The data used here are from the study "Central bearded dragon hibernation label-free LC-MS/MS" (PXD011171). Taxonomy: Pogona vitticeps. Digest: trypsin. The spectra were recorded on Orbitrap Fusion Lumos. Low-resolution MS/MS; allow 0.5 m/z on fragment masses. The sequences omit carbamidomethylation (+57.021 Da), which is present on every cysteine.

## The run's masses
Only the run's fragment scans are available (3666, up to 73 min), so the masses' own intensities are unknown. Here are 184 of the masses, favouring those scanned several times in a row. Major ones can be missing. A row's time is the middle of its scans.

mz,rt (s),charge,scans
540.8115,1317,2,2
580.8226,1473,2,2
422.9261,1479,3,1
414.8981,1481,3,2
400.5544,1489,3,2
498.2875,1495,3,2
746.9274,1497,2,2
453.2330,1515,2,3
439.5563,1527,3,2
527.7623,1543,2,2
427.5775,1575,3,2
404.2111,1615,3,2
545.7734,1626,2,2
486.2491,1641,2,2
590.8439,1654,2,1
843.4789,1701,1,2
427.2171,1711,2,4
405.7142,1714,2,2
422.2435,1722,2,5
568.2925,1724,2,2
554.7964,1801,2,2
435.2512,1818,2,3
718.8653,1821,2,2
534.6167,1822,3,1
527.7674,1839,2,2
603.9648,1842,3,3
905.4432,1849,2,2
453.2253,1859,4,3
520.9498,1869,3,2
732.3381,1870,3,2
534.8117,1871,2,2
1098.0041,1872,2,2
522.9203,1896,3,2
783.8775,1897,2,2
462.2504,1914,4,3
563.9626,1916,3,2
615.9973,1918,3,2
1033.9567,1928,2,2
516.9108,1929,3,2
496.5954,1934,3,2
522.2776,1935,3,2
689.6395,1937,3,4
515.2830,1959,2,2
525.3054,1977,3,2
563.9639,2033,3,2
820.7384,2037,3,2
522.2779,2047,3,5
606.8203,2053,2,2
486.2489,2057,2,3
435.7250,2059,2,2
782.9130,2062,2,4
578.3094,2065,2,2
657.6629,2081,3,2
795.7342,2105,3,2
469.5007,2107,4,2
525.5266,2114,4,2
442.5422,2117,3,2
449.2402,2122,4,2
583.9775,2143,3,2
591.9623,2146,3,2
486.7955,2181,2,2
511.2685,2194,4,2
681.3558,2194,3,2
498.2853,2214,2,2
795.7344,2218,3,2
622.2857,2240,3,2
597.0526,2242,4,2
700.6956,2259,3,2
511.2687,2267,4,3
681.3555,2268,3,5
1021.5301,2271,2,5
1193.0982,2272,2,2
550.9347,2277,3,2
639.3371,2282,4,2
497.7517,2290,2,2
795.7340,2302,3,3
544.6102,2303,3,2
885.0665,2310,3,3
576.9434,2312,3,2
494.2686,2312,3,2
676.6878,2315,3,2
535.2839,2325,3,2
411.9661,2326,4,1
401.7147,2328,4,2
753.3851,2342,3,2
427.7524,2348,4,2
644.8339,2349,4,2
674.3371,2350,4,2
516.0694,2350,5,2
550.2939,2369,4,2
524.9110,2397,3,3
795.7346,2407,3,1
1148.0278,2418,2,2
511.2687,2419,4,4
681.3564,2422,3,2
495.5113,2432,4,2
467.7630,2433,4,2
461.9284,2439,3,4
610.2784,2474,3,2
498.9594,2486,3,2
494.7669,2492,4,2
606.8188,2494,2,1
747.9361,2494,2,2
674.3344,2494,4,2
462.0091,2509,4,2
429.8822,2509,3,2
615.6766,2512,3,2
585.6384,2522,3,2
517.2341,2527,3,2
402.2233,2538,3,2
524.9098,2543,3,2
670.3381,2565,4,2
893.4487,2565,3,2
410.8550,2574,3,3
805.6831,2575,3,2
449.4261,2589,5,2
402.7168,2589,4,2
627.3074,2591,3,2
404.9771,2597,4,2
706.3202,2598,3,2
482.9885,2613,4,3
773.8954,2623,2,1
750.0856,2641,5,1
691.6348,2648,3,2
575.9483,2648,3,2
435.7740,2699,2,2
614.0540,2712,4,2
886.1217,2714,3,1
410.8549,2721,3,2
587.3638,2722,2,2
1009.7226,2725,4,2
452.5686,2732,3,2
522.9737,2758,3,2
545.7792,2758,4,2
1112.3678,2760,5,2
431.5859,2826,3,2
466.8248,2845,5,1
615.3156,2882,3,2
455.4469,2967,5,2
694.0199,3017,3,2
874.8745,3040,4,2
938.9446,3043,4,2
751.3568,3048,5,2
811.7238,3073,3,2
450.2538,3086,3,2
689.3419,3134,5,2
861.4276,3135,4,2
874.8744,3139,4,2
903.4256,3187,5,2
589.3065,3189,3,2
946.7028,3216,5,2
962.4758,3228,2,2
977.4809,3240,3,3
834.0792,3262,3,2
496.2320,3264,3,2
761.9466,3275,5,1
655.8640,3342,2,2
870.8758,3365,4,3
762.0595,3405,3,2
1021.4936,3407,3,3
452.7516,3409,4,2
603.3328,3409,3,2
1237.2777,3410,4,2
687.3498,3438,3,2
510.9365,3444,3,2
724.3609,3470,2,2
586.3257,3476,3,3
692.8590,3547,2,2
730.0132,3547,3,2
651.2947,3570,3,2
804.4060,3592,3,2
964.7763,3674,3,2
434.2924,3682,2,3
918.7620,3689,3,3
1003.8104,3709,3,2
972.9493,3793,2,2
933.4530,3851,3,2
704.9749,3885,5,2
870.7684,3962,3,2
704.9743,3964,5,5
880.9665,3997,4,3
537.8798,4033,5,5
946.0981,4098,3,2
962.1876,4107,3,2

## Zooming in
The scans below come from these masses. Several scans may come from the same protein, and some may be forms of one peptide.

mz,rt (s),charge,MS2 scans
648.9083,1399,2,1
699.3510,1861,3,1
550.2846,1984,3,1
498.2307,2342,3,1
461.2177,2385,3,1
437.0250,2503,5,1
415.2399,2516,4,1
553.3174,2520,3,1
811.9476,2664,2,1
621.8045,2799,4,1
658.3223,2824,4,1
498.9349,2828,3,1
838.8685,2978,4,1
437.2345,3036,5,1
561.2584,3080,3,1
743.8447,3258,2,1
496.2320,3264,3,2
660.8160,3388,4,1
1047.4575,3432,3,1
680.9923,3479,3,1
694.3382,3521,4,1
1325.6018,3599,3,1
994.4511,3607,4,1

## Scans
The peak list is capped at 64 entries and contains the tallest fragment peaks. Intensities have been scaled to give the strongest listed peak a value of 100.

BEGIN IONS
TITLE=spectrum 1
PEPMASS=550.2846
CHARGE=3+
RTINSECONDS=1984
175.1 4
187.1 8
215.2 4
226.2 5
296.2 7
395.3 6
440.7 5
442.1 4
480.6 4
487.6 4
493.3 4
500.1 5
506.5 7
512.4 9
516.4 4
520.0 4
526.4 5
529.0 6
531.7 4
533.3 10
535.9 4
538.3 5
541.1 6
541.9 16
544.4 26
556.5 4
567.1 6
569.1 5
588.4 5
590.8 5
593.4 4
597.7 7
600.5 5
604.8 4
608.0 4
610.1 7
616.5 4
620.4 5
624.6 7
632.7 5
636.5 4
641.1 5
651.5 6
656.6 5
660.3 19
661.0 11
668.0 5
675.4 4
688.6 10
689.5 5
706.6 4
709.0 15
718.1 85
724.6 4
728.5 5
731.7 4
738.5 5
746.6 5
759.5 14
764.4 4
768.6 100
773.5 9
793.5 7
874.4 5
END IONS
Peptide call: LTDTTRFTGSHKER
How sure: 99%
Protein: Tubulin polymerization-promoting protein (TPPP, A0A6J0VEI4)
Ions assigned: 175.1 y1 +R; 660.3 y11(2+); 718.1 y12(2+) +D; 768.6 y13(2+) +T; 215.2 b2 +LT; 688.6 b6; 709.0 y12-18(2+); 759.5 y13-18(2+); 187.1 a2; 544.4 parent-18(3+); 689.5 b6 isotope

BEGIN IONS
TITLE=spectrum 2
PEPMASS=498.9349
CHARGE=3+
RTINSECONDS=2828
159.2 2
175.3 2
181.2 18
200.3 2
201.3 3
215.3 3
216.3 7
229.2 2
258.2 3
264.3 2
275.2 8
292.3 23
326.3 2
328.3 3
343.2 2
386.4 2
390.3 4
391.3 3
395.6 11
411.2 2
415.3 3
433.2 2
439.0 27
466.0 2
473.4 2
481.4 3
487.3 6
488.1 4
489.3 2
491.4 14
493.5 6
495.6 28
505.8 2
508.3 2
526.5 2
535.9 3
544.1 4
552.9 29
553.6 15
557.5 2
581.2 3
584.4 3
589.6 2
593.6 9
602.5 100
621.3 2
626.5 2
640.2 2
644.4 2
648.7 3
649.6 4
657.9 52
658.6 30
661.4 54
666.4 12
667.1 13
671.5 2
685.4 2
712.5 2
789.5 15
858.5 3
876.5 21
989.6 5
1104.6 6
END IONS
Peptide call: YQVDLSKGLTNTR
How sure: 99%
Protein: Sodium/potassium-transporting ATPase subunit alpha (LOC110081459, A0ABM5F4D5)
Ions assigned: 390.3 y3 +NTR; 491.4 y4 +T; 661.4 y6 +GL; 789.5 y7 +K; 395.6 y7(2+); 876.5 y8 +S; 439.0 y8(2+); 989.6 y9 +L; 495.6 y9(2+); 1104.6 y10 +D; 552.9 y10(2+); 602.5 y11(2+) +V; 666.4 y12(2+) +Q; 292.3 b2 +YQ; 391.3 b3 +V; 553.6 b10(2+); 258.2 y2-18; 858.5 y8-18; 593.6 y11-18(2+); 275.2 b2-17; 657.9 y12-18(2+) or y12-17(2+)

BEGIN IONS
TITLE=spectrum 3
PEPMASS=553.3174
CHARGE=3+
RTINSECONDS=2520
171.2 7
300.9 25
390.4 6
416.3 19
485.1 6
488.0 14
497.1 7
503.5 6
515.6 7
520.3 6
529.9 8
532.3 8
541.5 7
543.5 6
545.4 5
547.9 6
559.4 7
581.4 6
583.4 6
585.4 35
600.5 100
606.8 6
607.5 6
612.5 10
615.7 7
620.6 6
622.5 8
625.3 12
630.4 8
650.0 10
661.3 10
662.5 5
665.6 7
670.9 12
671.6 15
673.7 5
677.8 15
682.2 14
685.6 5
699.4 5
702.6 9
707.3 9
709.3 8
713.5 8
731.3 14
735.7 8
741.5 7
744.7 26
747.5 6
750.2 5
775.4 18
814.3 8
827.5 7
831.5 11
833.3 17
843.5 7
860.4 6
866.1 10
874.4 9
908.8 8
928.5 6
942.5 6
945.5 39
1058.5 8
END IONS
Peptide call: AVFKAGQENIPISKR
How sure: 99%
Protein: Sodium/potassium-transporting ATPase subunit alpha (LOC110081459, A0ABM5F4D5)
Ions assigned: 390.4 y3 +SKR; 503.5 y4 +I; 600.5 y5 +P; 300.9 y5(2+); 713.5 y6 +I; 827.5 y7 +N; 670.9 y12(2+); 744.7 y13(2+) +F; 171.2 b2 +AV; 831.5 b8; 416.3 b8(2+); 945.5 b9 +N; 1058.5 b10 +I; 583.4 y5-17; 928.5 b9-17; 529.9 b10(2+) or y14(3+)

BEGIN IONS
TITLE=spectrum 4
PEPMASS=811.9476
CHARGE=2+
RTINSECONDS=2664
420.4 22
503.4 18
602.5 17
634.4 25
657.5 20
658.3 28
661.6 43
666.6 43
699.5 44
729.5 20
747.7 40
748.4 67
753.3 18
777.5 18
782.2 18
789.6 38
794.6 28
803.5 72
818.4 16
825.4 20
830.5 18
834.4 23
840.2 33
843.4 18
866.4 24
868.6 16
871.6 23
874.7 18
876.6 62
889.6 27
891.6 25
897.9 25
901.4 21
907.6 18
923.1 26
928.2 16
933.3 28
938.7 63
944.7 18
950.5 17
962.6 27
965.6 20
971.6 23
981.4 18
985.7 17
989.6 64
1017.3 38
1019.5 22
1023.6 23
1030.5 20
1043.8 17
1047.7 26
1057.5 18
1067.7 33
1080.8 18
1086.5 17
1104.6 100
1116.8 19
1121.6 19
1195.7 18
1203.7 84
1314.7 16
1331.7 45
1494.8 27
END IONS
Compared with scan 2, the neutral mass is about 128.10 Da heavier. Recurring here: that scan's y6, y7, y8, y9, y10, y11(2+) and y12(2+). Moved by the same mass: that scan's b2 to 420.4 (b3 here).
Peptide call: KYQVDLSKGLTNTR
How sure: 99%
Protein: Sodium/potassium-transporting ATPase subunit alpha (LOC110081459, A0ABM5F4D5)
Ions assigned: 661.6 y6; 789.6 y7 +K; 876.6 y8 +S; 989.6 y9 +L; 1104.6 y10 +D; 1203.7 y11 +V; 602.5 y11(2+); 1331.7 y12 +Q; 666.6 y12(2+); 1494.8 y13 +Y; 420.4 b3 +KYQ; 634.4 b5 +VD; 834.4 b7 +LS; 962.6 b8 +K; 1019.5 b9 +G; 971.6 y9-18; 729.5 b6-18; 944.7 b8-18

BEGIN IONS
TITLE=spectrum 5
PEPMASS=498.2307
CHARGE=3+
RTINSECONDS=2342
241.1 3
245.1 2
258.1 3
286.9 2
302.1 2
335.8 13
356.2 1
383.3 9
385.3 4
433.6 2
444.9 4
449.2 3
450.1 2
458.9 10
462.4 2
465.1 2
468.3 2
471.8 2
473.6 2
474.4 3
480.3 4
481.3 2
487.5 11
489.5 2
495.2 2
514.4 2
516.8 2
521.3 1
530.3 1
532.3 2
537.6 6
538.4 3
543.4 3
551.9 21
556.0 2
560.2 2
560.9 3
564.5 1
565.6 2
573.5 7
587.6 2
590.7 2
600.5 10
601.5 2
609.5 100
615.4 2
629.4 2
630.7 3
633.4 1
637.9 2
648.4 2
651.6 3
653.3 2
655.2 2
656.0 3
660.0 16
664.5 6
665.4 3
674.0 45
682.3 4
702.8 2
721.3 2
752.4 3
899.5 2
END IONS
Peptide call: RRQNDVFGEDEQ
How sure: 99%
Protein: Rab GDP dissociation inhibitor (GDI1, A0A6J0TM46)
Ions assigned: 335.8 b5(2+); 385.3 b6(2+) +V; 458.9 b7(2+) +F; 487.5 b8(2+) +G; 551.9 b9(2+) +E; 609.5 b10(2+) +D; 674.0 b11(2+) +E; 258.1 y2-18; 660.0 y11-18(2+); 653.3 b5-17; 600.5 b10-18(2+)

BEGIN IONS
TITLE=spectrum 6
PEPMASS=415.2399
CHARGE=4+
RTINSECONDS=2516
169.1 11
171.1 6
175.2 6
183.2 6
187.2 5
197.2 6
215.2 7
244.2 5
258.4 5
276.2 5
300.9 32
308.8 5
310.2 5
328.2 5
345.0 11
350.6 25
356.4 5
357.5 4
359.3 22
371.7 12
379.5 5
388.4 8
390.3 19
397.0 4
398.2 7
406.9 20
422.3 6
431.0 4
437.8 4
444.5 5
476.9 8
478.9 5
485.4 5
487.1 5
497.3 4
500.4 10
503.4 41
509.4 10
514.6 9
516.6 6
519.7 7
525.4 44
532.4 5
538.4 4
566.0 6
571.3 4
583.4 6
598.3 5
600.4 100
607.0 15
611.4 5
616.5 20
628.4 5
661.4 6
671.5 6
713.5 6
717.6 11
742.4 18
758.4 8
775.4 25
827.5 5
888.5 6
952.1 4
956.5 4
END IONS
The same neutral mass as scan 3, at another charge and at about the same time. The peaks in common include scan 3's b2, y3, y4, y5, y5(2+), y6 and y7.
Peptide call: AVFKAGQENIPISKR
How sure: 99%
Protein: Sodium/potassium-transporting ATPase subunit alpha (LOC110081459, A0ABM5F4D5)
Ions assigned: 175.2 y1 +R; 390.3 y3 +SK; 503.4 y4 +I; 600.4 y5 +P; 300.9 y5(2+); 713.5 y6 +I; 827.5 y7 +N; 956.5 y8 +E; 478.9 y8(2+); 607.0 y11(2+) +AGQ; 171.1 b2 +AV; 742.4 b14(2+); 485.4 y4-18; 500.4 b5-17

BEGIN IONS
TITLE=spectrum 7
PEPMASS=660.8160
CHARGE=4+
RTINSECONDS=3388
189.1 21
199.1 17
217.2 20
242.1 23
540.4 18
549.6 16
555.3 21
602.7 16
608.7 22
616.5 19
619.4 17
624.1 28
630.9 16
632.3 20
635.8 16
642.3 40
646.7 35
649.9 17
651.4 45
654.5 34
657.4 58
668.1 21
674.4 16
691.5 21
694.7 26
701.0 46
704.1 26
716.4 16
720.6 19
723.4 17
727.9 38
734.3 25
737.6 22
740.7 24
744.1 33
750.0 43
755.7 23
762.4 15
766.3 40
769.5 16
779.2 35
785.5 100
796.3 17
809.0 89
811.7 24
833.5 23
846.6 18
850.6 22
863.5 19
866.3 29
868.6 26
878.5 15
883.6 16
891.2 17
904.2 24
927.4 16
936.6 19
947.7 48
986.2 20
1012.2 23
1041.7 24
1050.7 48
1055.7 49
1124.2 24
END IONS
Peptide call: DTAGDASESALLKCIELSCGCVRK
How sure: 99%
Protein: Sodium/potassium-transporting ATPase subunit alpha (LOC110081459, A0ABM5F4D5)
Ions assigned: 619.4 y5; 779.2 y6 +C; 866.3 y7 +S; 691.5 y11(2+); 755.7 y12(2+) +K; 868.6 y14(2+) +LL; 904.2 y15(2+) +A; 947.7 y16(2+) +S; 632.3 y16(3+); 1012.2 y17(2+) +E; 1055.7 y18(2+) +S; 704.1 y18(3+); 727.9 y19(3+) +A; 766.3 y20(3+) +D; 785.5 y21(3+) +G; 809.0 y22(3+) +A; 217.2 b2 +DT; 199.1 b2-18; 189.1 a2

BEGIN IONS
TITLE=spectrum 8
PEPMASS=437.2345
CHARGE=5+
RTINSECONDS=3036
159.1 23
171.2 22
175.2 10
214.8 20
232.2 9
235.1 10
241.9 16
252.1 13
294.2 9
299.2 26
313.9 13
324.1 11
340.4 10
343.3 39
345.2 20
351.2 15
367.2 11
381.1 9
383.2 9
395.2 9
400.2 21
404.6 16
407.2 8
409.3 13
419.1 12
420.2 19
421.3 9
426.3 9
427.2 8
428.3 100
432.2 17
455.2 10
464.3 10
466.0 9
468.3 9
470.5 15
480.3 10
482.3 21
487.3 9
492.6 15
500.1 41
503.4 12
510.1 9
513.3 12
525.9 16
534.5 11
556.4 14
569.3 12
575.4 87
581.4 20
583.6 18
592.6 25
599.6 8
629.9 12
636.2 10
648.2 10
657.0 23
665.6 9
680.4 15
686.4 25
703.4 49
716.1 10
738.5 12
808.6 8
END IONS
Peptide call: SVHGVKVYEDEMKVVHAVR
How sure: 99%
Protein: Paralemmin-1 (PALM, A0A6J0SK35)
Ions assigned: 175.2 y1 +R; 345.2 y3 +AV; 482.3 y4 +H; 581.4 y5 +V; 680.4 y6 +V; 808.6 y7 +K; 592.6 y10(2+) +DEM; 657.0 y11(2+) +E; 738.5 y12(2+) +Y; 324.1 b3 +SVH; 381.1 b4 +G; 480.3 b5 +V; 500.1 b9(2+); 464.3 y4-18; 159.1 a2

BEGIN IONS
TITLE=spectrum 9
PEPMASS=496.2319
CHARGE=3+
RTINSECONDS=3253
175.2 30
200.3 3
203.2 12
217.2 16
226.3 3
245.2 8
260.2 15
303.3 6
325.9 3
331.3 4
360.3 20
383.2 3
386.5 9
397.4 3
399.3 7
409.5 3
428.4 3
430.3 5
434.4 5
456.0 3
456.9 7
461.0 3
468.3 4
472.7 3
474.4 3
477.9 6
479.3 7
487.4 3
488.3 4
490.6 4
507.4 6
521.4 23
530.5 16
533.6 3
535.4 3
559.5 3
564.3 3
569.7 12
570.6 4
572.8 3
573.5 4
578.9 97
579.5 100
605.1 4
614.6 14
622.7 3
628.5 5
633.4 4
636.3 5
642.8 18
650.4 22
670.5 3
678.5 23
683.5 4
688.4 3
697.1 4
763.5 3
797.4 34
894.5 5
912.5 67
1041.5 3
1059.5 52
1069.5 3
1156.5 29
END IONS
Peptide call: MAGAPFDFESMKR
How sure: 99%
Protein: Rab GDP dissociation inhibitor (GDI1, A0A6J0TM46)
Ions assigned: 175.2 y1 +R; 303.3 y2 +K; 434.4 y3 +M; 521.4 y4 +S; 650.4 y5 +E; 797.4 y6 +F; 399.3 y6(2+); 912.5 y7 +D; 456.9 y7(2+); 1059.5 y8 +F; 530.5 y8(2+); 1156.5 y9 +P; 578.9 y9(2+); 386.5 y9(3+); 614.6 y10(2+) +A; 642.8 y11(2+) +G; 678.5 y12(2+) +A; 203.2 b2 +MA; 260.2 b3 +G; 331.3 b4 +A; 428.4 b5 +P; 894.5 y7-18; 1041.5 y8-18; 569.7 y9-18(2+)

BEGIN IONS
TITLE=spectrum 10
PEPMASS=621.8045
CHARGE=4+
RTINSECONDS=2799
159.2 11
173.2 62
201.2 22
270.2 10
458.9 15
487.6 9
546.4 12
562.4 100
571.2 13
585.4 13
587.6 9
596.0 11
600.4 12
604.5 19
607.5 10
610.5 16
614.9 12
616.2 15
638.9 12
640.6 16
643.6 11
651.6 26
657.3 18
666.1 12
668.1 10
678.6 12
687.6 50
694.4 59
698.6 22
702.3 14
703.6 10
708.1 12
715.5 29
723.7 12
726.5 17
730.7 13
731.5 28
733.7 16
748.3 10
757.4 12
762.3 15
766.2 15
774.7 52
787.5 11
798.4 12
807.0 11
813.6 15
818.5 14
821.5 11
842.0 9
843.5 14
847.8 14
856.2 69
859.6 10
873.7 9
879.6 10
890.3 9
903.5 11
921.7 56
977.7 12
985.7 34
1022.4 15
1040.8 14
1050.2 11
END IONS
Peptide call: SLSVQQMYSSPGKAEEGTIRCR
How sure: 99%
Protein: Neuronal acetylcholine receptor subunit alpha-4 isoform X1 (CHRNA4, A0ABM5G5A8)
Ions assigned: 604.5 y4; 638.9 y11(2+); 687.6 y12(2+) +P; 458.9 y12(3+); 774.7 y14(2+) +SS; 856.2 y15(2+) +Y; 921.7 y16(2+) +M; 985.7 y17(2+) +Q; 201.2 b2 +SL; 643.6 b6; 270.2 b3-18; 757.4 b7-17; 173.2 a2; 762.3 y6 or y20(3+)

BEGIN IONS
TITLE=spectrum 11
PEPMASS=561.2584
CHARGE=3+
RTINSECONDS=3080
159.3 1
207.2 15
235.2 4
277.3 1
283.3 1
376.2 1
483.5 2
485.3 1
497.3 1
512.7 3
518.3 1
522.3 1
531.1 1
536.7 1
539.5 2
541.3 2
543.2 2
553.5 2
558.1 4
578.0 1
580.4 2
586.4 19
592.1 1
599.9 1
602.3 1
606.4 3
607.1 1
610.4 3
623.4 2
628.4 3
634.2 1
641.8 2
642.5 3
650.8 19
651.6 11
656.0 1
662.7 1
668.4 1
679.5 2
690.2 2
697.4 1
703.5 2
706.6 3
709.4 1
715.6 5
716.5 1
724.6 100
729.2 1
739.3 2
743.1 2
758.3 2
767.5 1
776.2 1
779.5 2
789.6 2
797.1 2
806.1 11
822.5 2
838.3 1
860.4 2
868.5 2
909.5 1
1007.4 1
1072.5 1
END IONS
Peptide call: AYFEFREEAYNSR
How sure: 99%
Protein: Heterogeneous nuclear ribonucleoprotein U-like protein 2 isoform X1 (HNRNPUL2, A0ABM5F445)
Ions assigned: 539.5 y4; 610.4 y5 +A; 512.7 y8(2+) +REE; 586.4 y9(2+) +F; 650.8 y10(2+) +E; 724.6 y11(2+) +F; 806.1 y12(2+) +Y; 235.2 b2 +AY; 715.6 y11-18(2+); 797.1 y12-18(2+); 207.2 a2

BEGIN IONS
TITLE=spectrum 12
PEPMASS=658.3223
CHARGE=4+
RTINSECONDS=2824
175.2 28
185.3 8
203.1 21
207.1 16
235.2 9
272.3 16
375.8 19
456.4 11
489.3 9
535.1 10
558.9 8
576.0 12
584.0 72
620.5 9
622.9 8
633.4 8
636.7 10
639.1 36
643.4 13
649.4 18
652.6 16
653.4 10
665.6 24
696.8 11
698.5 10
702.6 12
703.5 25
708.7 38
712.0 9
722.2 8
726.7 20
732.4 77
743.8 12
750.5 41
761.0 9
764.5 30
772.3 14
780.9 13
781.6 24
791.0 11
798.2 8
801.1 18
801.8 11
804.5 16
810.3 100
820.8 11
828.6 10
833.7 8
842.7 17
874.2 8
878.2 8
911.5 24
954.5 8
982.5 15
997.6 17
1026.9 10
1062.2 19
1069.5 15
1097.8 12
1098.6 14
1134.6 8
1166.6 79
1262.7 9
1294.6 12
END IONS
Peptide call: TTSFAESCKPVQQPSAFGSMKVSR
How sure: 99%
Protein: Glycogen synthase kinase-3 beta (GSK3B, A0ABM5FQZ5)
Ions assigned: 175.2 y1 +R; 489.3 y4 +KVS; 620.5 y5 +M; 764.5 y7 +GS; 911.5 y8 +F; 456.4 y8(2+); 982.5 y9 +A; 1069.5 y10 +S; 1166.6 y11 +P; 584.0 y11(2+); 1294.6 y12 +Q; 712.0 y13(2+) +Q; 874.2 y16(2+) +KPV; 636.7 y17(3+) +C; 1062.2 y19(2+) +ES; 708.7 y19(3+); 1097.8 y20(2+) +A; 732.4 y20(3+); 203.1 b2 +TT; 781.6 b14(2+); 639.1 y12-18(2+); 801.1 y15-18(2+); 810.3 y15(2+) or y22(3+)

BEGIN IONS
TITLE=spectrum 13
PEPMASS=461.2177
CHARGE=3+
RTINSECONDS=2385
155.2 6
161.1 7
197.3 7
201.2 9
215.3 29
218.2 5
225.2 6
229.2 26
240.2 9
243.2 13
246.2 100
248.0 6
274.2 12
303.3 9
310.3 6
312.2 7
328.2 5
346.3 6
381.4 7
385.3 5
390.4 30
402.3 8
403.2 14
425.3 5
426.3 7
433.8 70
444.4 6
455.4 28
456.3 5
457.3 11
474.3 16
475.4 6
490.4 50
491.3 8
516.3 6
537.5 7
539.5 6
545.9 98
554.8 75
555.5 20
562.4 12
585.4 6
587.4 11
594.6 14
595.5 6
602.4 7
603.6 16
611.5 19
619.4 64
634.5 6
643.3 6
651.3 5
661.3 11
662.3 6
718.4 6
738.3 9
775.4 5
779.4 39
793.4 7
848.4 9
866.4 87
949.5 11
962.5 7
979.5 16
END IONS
Relative to scan 7, the neutral mass is about 1258.60 Da lighter. The peaks in common include scan 7's y5, y6 and y7.
Peptide call: CIELSCGCVRK
How sure: 99%
Protein: Sodium/potassium-transporting ATPase subunit alpha (LOC110081459, A0ABM5F4D5)
Ions assigned: 303.3 y2 +RK; 402.3 y3 +V; 562.4 y4 +C; 619.4 y5 +G; 310.3 y5(2+); 779.4 y6 +C; 390.4 y6(2+); 866.4 y7 +S; 433.8 y7(2+); 979.5 y8 +L; 490.4 y8(2+); 554.8 y9(2+) +E; 611.5 y10(2+) +I; 274.2 b2 +CI; 403.2 b3 +E; 516.3 b4 +L; 848.4 y7-18; 545.9 y9-18(2+); 585.4 b5-18; 246.2 a2; 455.4 parent-18(3+)

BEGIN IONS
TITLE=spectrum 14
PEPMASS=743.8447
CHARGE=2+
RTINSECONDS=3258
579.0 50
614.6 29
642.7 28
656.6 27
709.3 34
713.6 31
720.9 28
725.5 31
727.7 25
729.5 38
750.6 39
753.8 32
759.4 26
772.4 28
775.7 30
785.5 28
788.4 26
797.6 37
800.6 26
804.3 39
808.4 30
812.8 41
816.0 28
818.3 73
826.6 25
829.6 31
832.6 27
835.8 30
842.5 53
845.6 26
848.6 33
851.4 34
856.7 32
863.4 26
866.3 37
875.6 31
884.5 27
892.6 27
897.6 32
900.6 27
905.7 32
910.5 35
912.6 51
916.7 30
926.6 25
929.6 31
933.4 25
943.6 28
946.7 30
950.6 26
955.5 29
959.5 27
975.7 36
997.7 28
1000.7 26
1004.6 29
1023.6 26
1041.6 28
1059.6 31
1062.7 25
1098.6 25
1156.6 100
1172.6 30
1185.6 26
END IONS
Same neutral mass as scan 9, in a different charge state and at about the same time. The peaks in common include that scan's y6, y7, y8, y9, y9(2+) and y10(2+).
Peptide call: MAGAPFDFESMKR
How sure: 90%
Protein: Rab GDP dissociation inhibitor (GDI1, A0A6J0TM46)
Ions assigned: 797.6 y6; 912.6 y7 +D; 1059.6 y8 +F; 1156.6 y9 +P; 579.0 y9(2+); 614.6 y10(2+) +A; 1041.6 y8-18

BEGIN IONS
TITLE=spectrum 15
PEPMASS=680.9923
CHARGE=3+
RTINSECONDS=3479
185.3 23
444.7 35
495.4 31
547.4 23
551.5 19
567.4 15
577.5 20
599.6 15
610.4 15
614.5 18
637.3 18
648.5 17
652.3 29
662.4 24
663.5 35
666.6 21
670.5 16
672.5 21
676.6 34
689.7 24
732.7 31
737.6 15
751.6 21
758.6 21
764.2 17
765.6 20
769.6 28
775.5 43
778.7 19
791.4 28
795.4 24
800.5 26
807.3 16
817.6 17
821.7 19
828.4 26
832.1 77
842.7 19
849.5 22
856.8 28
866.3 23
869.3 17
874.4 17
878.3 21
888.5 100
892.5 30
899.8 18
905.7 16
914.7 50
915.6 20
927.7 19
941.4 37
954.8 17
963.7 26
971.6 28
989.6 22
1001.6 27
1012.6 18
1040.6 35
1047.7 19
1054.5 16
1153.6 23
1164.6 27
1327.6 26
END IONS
Peptide call: VLGFCHYYLPEDQFPR
How sure: 99%
Protein: Sodium/potassium-transporting ATPase subunit alpha (LOC110081459, A0ABM5F4D5)
Ions assigned: 547.4 y4; 662.4 y5 +D; 791.4 y6 +E; 888.5 y7 +P; 444.7 y7(2+); 1001.6 y8 +L; 1164.6 y9 +Y; 1327.6 y10 +Y; 732.7 y11(2+) +H; 914.7 y14(2+) +GFC; 610.4 y14(3+); 971.6 y15(2+) +L; 1040.6 b8; 1153.6 b9 +L; 185.3 a2; 577.5 b9(2+) or b5

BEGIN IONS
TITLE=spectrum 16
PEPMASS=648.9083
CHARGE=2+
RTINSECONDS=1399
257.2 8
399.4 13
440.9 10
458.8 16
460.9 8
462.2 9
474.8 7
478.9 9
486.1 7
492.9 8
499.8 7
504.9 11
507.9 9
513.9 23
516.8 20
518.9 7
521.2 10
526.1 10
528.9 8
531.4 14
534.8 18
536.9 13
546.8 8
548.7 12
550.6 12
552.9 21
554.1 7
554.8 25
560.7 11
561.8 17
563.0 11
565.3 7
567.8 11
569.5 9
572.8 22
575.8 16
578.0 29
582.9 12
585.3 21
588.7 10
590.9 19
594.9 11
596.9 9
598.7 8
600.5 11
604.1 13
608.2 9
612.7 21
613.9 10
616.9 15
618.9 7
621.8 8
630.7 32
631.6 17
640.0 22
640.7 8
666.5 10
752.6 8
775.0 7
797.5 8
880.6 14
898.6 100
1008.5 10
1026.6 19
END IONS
Peptide call: not identified

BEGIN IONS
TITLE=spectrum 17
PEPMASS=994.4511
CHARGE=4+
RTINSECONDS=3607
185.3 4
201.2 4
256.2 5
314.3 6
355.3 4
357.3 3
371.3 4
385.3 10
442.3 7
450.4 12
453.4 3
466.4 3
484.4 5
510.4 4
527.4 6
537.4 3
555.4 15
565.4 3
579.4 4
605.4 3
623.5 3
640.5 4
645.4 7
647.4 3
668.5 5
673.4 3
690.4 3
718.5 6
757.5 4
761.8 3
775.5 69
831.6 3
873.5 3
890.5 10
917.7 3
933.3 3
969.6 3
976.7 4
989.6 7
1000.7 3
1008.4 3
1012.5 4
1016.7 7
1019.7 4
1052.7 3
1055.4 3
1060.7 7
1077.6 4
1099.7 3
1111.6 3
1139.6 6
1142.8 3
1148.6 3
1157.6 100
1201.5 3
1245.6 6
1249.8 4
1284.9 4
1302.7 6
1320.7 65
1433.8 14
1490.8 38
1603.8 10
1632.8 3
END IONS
Peptide call: SLPNRYWVPEGGFEPQEELGGEEEPAGEMDPEMLR
How sure: 90%
Protein: ProSAAS (PCSK1N, A0A6J0VAV9)
Ions assigned: 645.4 y5; 1077.6 y9; 1148.6 y10 +A; 1245.6 y11 +P; 623.5 y11(2+); 201.2 b2 +SL; 917.7 b7; 1016.7 b8 +V; 873.5 y7-18; 450.4 b7-18(2+)

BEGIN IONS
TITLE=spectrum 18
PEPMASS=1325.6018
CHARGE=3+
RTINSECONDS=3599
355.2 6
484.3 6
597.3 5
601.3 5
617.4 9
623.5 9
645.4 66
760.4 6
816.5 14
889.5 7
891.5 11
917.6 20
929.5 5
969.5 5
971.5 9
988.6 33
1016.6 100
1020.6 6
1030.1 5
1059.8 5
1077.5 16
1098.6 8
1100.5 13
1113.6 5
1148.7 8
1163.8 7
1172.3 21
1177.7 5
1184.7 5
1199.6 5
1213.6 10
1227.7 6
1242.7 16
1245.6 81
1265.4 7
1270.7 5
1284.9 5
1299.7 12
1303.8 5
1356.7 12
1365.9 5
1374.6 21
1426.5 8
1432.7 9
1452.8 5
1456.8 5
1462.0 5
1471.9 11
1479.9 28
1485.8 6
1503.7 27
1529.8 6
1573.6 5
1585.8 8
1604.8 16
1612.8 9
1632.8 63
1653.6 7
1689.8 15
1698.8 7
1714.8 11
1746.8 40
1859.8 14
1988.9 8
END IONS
The same neutral mass as scan 17, in a different charge state and at about the same time. Shared peaks include that scan's b7, b8, y5, y9, y10, y11 and y11(2+).
Peptide call: SLPNRYWVPEGGFEPQEELGGEEEPAGEMDPEMLR
How sure: 99%
Protein: ProSAAS (PCSK1N, A0A6J0VAV9)
Ions assigned: 645.4 y5; 760.4 y6 +D; 891.5 y7 +M; 1020.6 y8 +E; 1077.5 y9 +G; 1148.7 y10 +A; 1245.6 y11 +P; 623.5 y11(2+); 1374.6 y12 +E; 1503.7 y13 +E; 1632.8 y14 +E; 1689.8 y15 +G; 1746.8 y16 +G; 1859.8 y17 +L; 1988.9 y18 +E; 1059.8 y19(2+) +E; 1529.8 y28(2+); 917.6 b7; 1016.6 b8 +V; 1113.6 b9 +P; 1242.7 b10 +E; 1299.7 b11 +G; 1356.7 b12 +G; 929.5 b16(2+); 1365.9 b24(2+); 889.5 a7; 988.6 a8; 1604.8 a14; 1172.3 b21(2+) or y21(2+)

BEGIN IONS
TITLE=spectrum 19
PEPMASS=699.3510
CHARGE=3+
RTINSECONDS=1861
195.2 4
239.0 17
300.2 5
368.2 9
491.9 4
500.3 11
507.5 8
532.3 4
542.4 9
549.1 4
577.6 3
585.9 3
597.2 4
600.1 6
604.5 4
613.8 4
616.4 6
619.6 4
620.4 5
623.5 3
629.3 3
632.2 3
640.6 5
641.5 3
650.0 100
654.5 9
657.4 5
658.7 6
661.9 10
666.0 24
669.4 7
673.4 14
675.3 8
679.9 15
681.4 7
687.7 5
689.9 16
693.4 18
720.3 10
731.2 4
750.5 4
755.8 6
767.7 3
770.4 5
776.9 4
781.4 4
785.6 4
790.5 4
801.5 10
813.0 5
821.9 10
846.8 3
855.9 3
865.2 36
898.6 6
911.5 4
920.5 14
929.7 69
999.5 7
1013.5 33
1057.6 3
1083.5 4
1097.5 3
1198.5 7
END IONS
Peptide call: THESSDIKGKPDQGPSSVAR
How sure: 99%
Protein: Echinoderm microtubule-associated protein-like 3 isoform X2 (EML3, A0ABM5F4K7)
Ions assigned: 616.4 y6; 673.4 y7 +G; 801.5 y8 +Q; 1013.5 y10 +PD; 507.5 y10(2+); 1198.5 y12 +GK; 600.1 y12(2+); 720.3 y14(2+) +IK; 821.9 y16(2+) +SD; 865.2 y17(2+) +S; 929.7 y18(2+) +E; 666.0 y19(3+) +H; 239.0 b2 +TH; 368.2 b3 +E; 657.4 b6 +SSD; 770.4 b7 +I; 1083.5 b10 +KGK; 920.5 y18-18(2+); 542.4 b10(2+) or b5; 693.4 parent-18(3+)

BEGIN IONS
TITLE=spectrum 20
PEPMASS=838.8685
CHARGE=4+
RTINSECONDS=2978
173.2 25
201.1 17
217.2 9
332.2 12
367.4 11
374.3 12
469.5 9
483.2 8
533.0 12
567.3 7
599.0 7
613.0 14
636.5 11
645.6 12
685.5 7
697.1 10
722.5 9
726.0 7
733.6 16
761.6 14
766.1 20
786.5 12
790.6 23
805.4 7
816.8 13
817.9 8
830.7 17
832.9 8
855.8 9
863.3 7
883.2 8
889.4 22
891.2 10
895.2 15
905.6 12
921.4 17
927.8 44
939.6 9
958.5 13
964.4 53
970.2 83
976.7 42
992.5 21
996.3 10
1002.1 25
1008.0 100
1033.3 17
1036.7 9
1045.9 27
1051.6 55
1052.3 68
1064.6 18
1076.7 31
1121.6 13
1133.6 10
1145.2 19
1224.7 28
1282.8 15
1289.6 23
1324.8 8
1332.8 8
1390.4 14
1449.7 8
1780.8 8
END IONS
Peptide call: SLMLENTDCHSIYEESPERCDTPVDAQR
How sure: 99%
Protein: WD repeat-containing protein 47 isoform X1 (WDR47, A0A6J0SZY9)
Ions assigned: 374.3 y3 +AQR; 685.5 y6 +PVD; 786.5 y7 +T; 722.5 y12(2+); 766.1 y13(2+) +S; 830.7 y14(2+) +E; 895.2 y15(2+) +E; 976.7 y16(2+) +Y; 1033.3 y17(2+) +I; 1076.7 y18(2+) +S; 1145.2 y19(2+) +H; 1282.8 y21(2+) +DC; 1332.8 y22(2+) +T; 889.4 y22(3+); 1390.4 y23(2+) +N; 970.2 y24(3+) +E; 1008.0 y25(3+) +L; 1051.6 y26(3+) +M; 201.1 b2 +SL; 332.2 b3 +M; 1064.6 b9; 533.0 b9(2+); 173.2 a2

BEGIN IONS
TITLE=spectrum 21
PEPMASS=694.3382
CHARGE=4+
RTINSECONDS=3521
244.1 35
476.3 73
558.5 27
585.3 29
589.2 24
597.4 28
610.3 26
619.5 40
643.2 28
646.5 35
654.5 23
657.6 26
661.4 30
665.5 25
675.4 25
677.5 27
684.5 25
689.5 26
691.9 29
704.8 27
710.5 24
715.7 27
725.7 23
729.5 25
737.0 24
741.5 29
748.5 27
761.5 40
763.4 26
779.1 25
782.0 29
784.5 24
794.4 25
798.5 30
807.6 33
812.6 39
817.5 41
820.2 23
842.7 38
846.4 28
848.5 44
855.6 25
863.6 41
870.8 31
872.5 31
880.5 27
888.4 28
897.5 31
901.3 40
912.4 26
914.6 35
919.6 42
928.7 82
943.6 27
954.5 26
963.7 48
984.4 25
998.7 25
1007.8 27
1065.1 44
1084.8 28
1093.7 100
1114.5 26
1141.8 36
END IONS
Peptide call: IENHEGVRRFDEIMEASDGIMVAR
How sure: 99%
Protein: Pyruvate kinase (PKM, A0ABM5EXZ5)
Ions assigned: 476.3 y4; 646.5 y6 +GI; 761.5 y7 +D; 848.5 y8 +S; 919.6 y9 +A; 842.7 y15(2+); 677.5 b11(2+); 798.5 b13(2+) +EI; 928.7 b15(2+) +ME; 619.5 b15(3+); 1007.8 b17(2+) +AS; 1065.1 b18(2+) +D; 1093.7 b19(2+) +G; 1084.8 b19-18(2+); 998.7 y17(2+) or b17-18(2+)

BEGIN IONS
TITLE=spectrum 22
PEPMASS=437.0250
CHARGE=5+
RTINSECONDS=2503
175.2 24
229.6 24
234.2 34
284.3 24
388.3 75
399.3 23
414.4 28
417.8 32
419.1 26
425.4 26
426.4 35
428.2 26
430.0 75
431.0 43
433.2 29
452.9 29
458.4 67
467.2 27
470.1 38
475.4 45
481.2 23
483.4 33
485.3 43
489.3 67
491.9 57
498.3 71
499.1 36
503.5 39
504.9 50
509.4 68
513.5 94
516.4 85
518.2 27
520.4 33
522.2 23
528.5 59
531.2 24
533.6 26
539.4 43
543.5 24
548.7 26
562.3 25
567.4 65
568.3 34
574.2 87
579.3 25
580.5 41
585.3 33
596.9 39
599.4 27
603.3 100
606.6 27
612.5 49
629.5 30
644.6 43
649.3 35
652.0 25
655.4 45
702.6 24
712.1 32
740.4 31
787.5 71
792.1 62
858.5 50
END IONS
Peptide call: LNFSHGTHEYHAGTIKNVR
How sure: 99%
Protein: Pyruvate kinase (PKM, A0ABM5EXZ5)
Ions assigned: 175.2 y1 +R; 388.3 y3 +NV; 516.4 y4 +K; 629.5 y5 +I; 787.5 y7 +GT; 858.5 y8 +A; 644.6 y11(2+) +EYH; 792.1 y14(2+) +GTH; 574.2 y15(3+) +H; 603.3 y16(3+) +S; 599.4 b5; 498.3 y9(2+) or y4-18

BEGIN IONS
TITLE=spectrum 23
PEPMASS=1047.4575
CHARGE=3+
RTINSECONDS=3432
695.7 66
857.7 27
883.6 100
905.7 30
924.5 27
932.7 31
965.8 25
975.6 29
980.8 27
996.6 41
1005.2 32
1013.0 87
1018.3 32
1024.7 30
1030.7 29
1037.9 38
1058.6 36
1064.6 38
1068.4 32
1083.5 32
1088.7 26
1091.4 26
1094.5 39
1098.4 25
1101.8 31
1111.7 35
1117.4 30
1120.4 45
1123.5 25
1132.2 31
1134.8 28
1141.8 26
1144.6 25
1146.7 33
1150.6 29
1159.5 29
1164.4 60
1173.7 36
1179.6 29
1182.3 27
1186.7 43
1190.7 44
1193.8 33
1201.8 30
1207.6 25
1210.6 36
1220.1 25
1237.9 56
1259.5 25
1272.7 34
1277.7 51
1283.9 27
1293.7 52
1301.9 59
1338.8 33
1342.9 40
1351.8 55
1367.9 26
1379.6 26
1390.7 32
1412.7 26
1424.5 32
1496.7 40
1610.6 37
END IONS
Peptide call: GYAFVEFSSVEDAKDAMNSCNNTEIEGR
How sure: 90%
Protein: Nucleolin (NCL, A0A6J0V1U9)
Ions assigned: 1179.6 y10; 1293.7 y11 +N; 1424.5 y12 +M; 1610.6 y14 +DA; 905.7 y16(2+) +AK; 1120.4 y20(2+); 1164.4 y21(2+) +S; 1237.9 y22(2+) +F; 1351.8 y24(2+) +VE; 924.5 b17(2+); 1390.7 b25(2+)

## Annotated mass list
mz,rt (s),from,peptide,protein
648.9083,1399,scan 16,not assigned,-
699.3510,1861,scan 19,THESSDIKGKPDQGPSSVAR,EML3
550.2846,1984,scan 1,LTDTTRFTGSHKER,TPPP
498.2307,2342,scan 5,RRQNDVFGEDEQ,GDI1
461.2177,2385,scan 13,CIELSCGCVRK,Sodium/potassium-transporting ATPase subunit alpha (A0ABM5F4D5)
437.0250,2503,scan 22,LNFSHGTHEYHAGTIKNVR,PKM
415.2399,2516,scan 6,AVFKAGQENIPISKR,Sodium/potassium-transporting ATPase subunit alpha (A0ABM5F4D5)
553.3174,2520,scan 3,AVFKAGQENIPISKR,Sodium/potassium-transporting ATPase subunit alpha (A0ABM5F4D5)
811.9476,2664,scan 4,KYQVDLSKGLTNTR,Sodium/potassium-transporting ATPase subunit alpha (A0ABM5F4D5)
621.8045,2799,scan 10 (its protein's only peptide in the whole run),SLSVQQMYSSPGKAEEGTIRCR,CHRNA4 (rests on one peptide)
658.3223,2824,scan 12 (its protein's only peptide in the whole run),TTSFAESCKPVQQPSAFGSMKVSR,GSK3B (rests on one peptide)
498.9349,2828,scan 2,YQVDLSKGLTNTR,Sodium/potassium-transporting ATPase subunit alpha (A0ABM5F4D5)
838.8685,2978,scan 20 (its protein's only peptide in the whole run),SLMLENTDCHSIYEESPERCDTPVDAQR,WDR47 (rests on one peptide)
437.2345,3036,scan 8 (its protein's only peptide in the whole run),SVHGVKVYEDEMKVVHAVR,PALM (rests on one peptide)
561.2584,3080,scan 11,AYFEFREEAYNSR,HNRNPUL2
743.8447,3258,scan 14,MAGAPFDFESMKR,GDI1
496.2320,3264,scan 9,MAGAPFDFESMKR,GDI1
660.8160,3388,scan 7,DTAGDASESALLKCIELSCGCVRK,Sodium/potassium-transporting ATPase subunit alpha (A0ABM5F4D5)
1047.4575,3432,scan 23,GYAFVEFSSVEDAKDAMNSCNNTEIEGR,NCL
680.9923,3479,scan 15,VLGFCHYYLPEDQFPR,Sodium/potassium-transporting ATPase subunit alpha (A0ABM5F4D5)
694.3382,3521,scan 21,IENHEGVRRFDEIMEASDGIMVAR,PKM
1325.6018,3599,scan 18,SLPNRYWVPEGGFEPQEELGGEEEPAGEMDPEMLR,PCSK1N
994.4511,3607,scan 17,SLPNRYWVPEGGFEPQEELGGEEEPAGEMDPEMLR,PCSK1N

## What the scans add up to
- Scans 2, 3, 4, 6, 7, 13 and 15: 6 peptides of Sodium/potassium-transporting ATPase subunit alpha (LOC110081459, A0ABM5F4D5). These scans cover residues 59-72, 436-474 and 556-571 of its 1027 residues.
- Scans 5, 9 and 14: 2 peptides of Rab GDP dissociation inhibitor (GDI1, A0A6J0TM46). These scans cover residues 424-447 of its 447 residues.
- Scans 21 and 22: 2 peptides of Pyruvate kinase (PKM, A0ABM5EXZ5). These scans cover residues 112-130 and 309-332 of its 569 residues.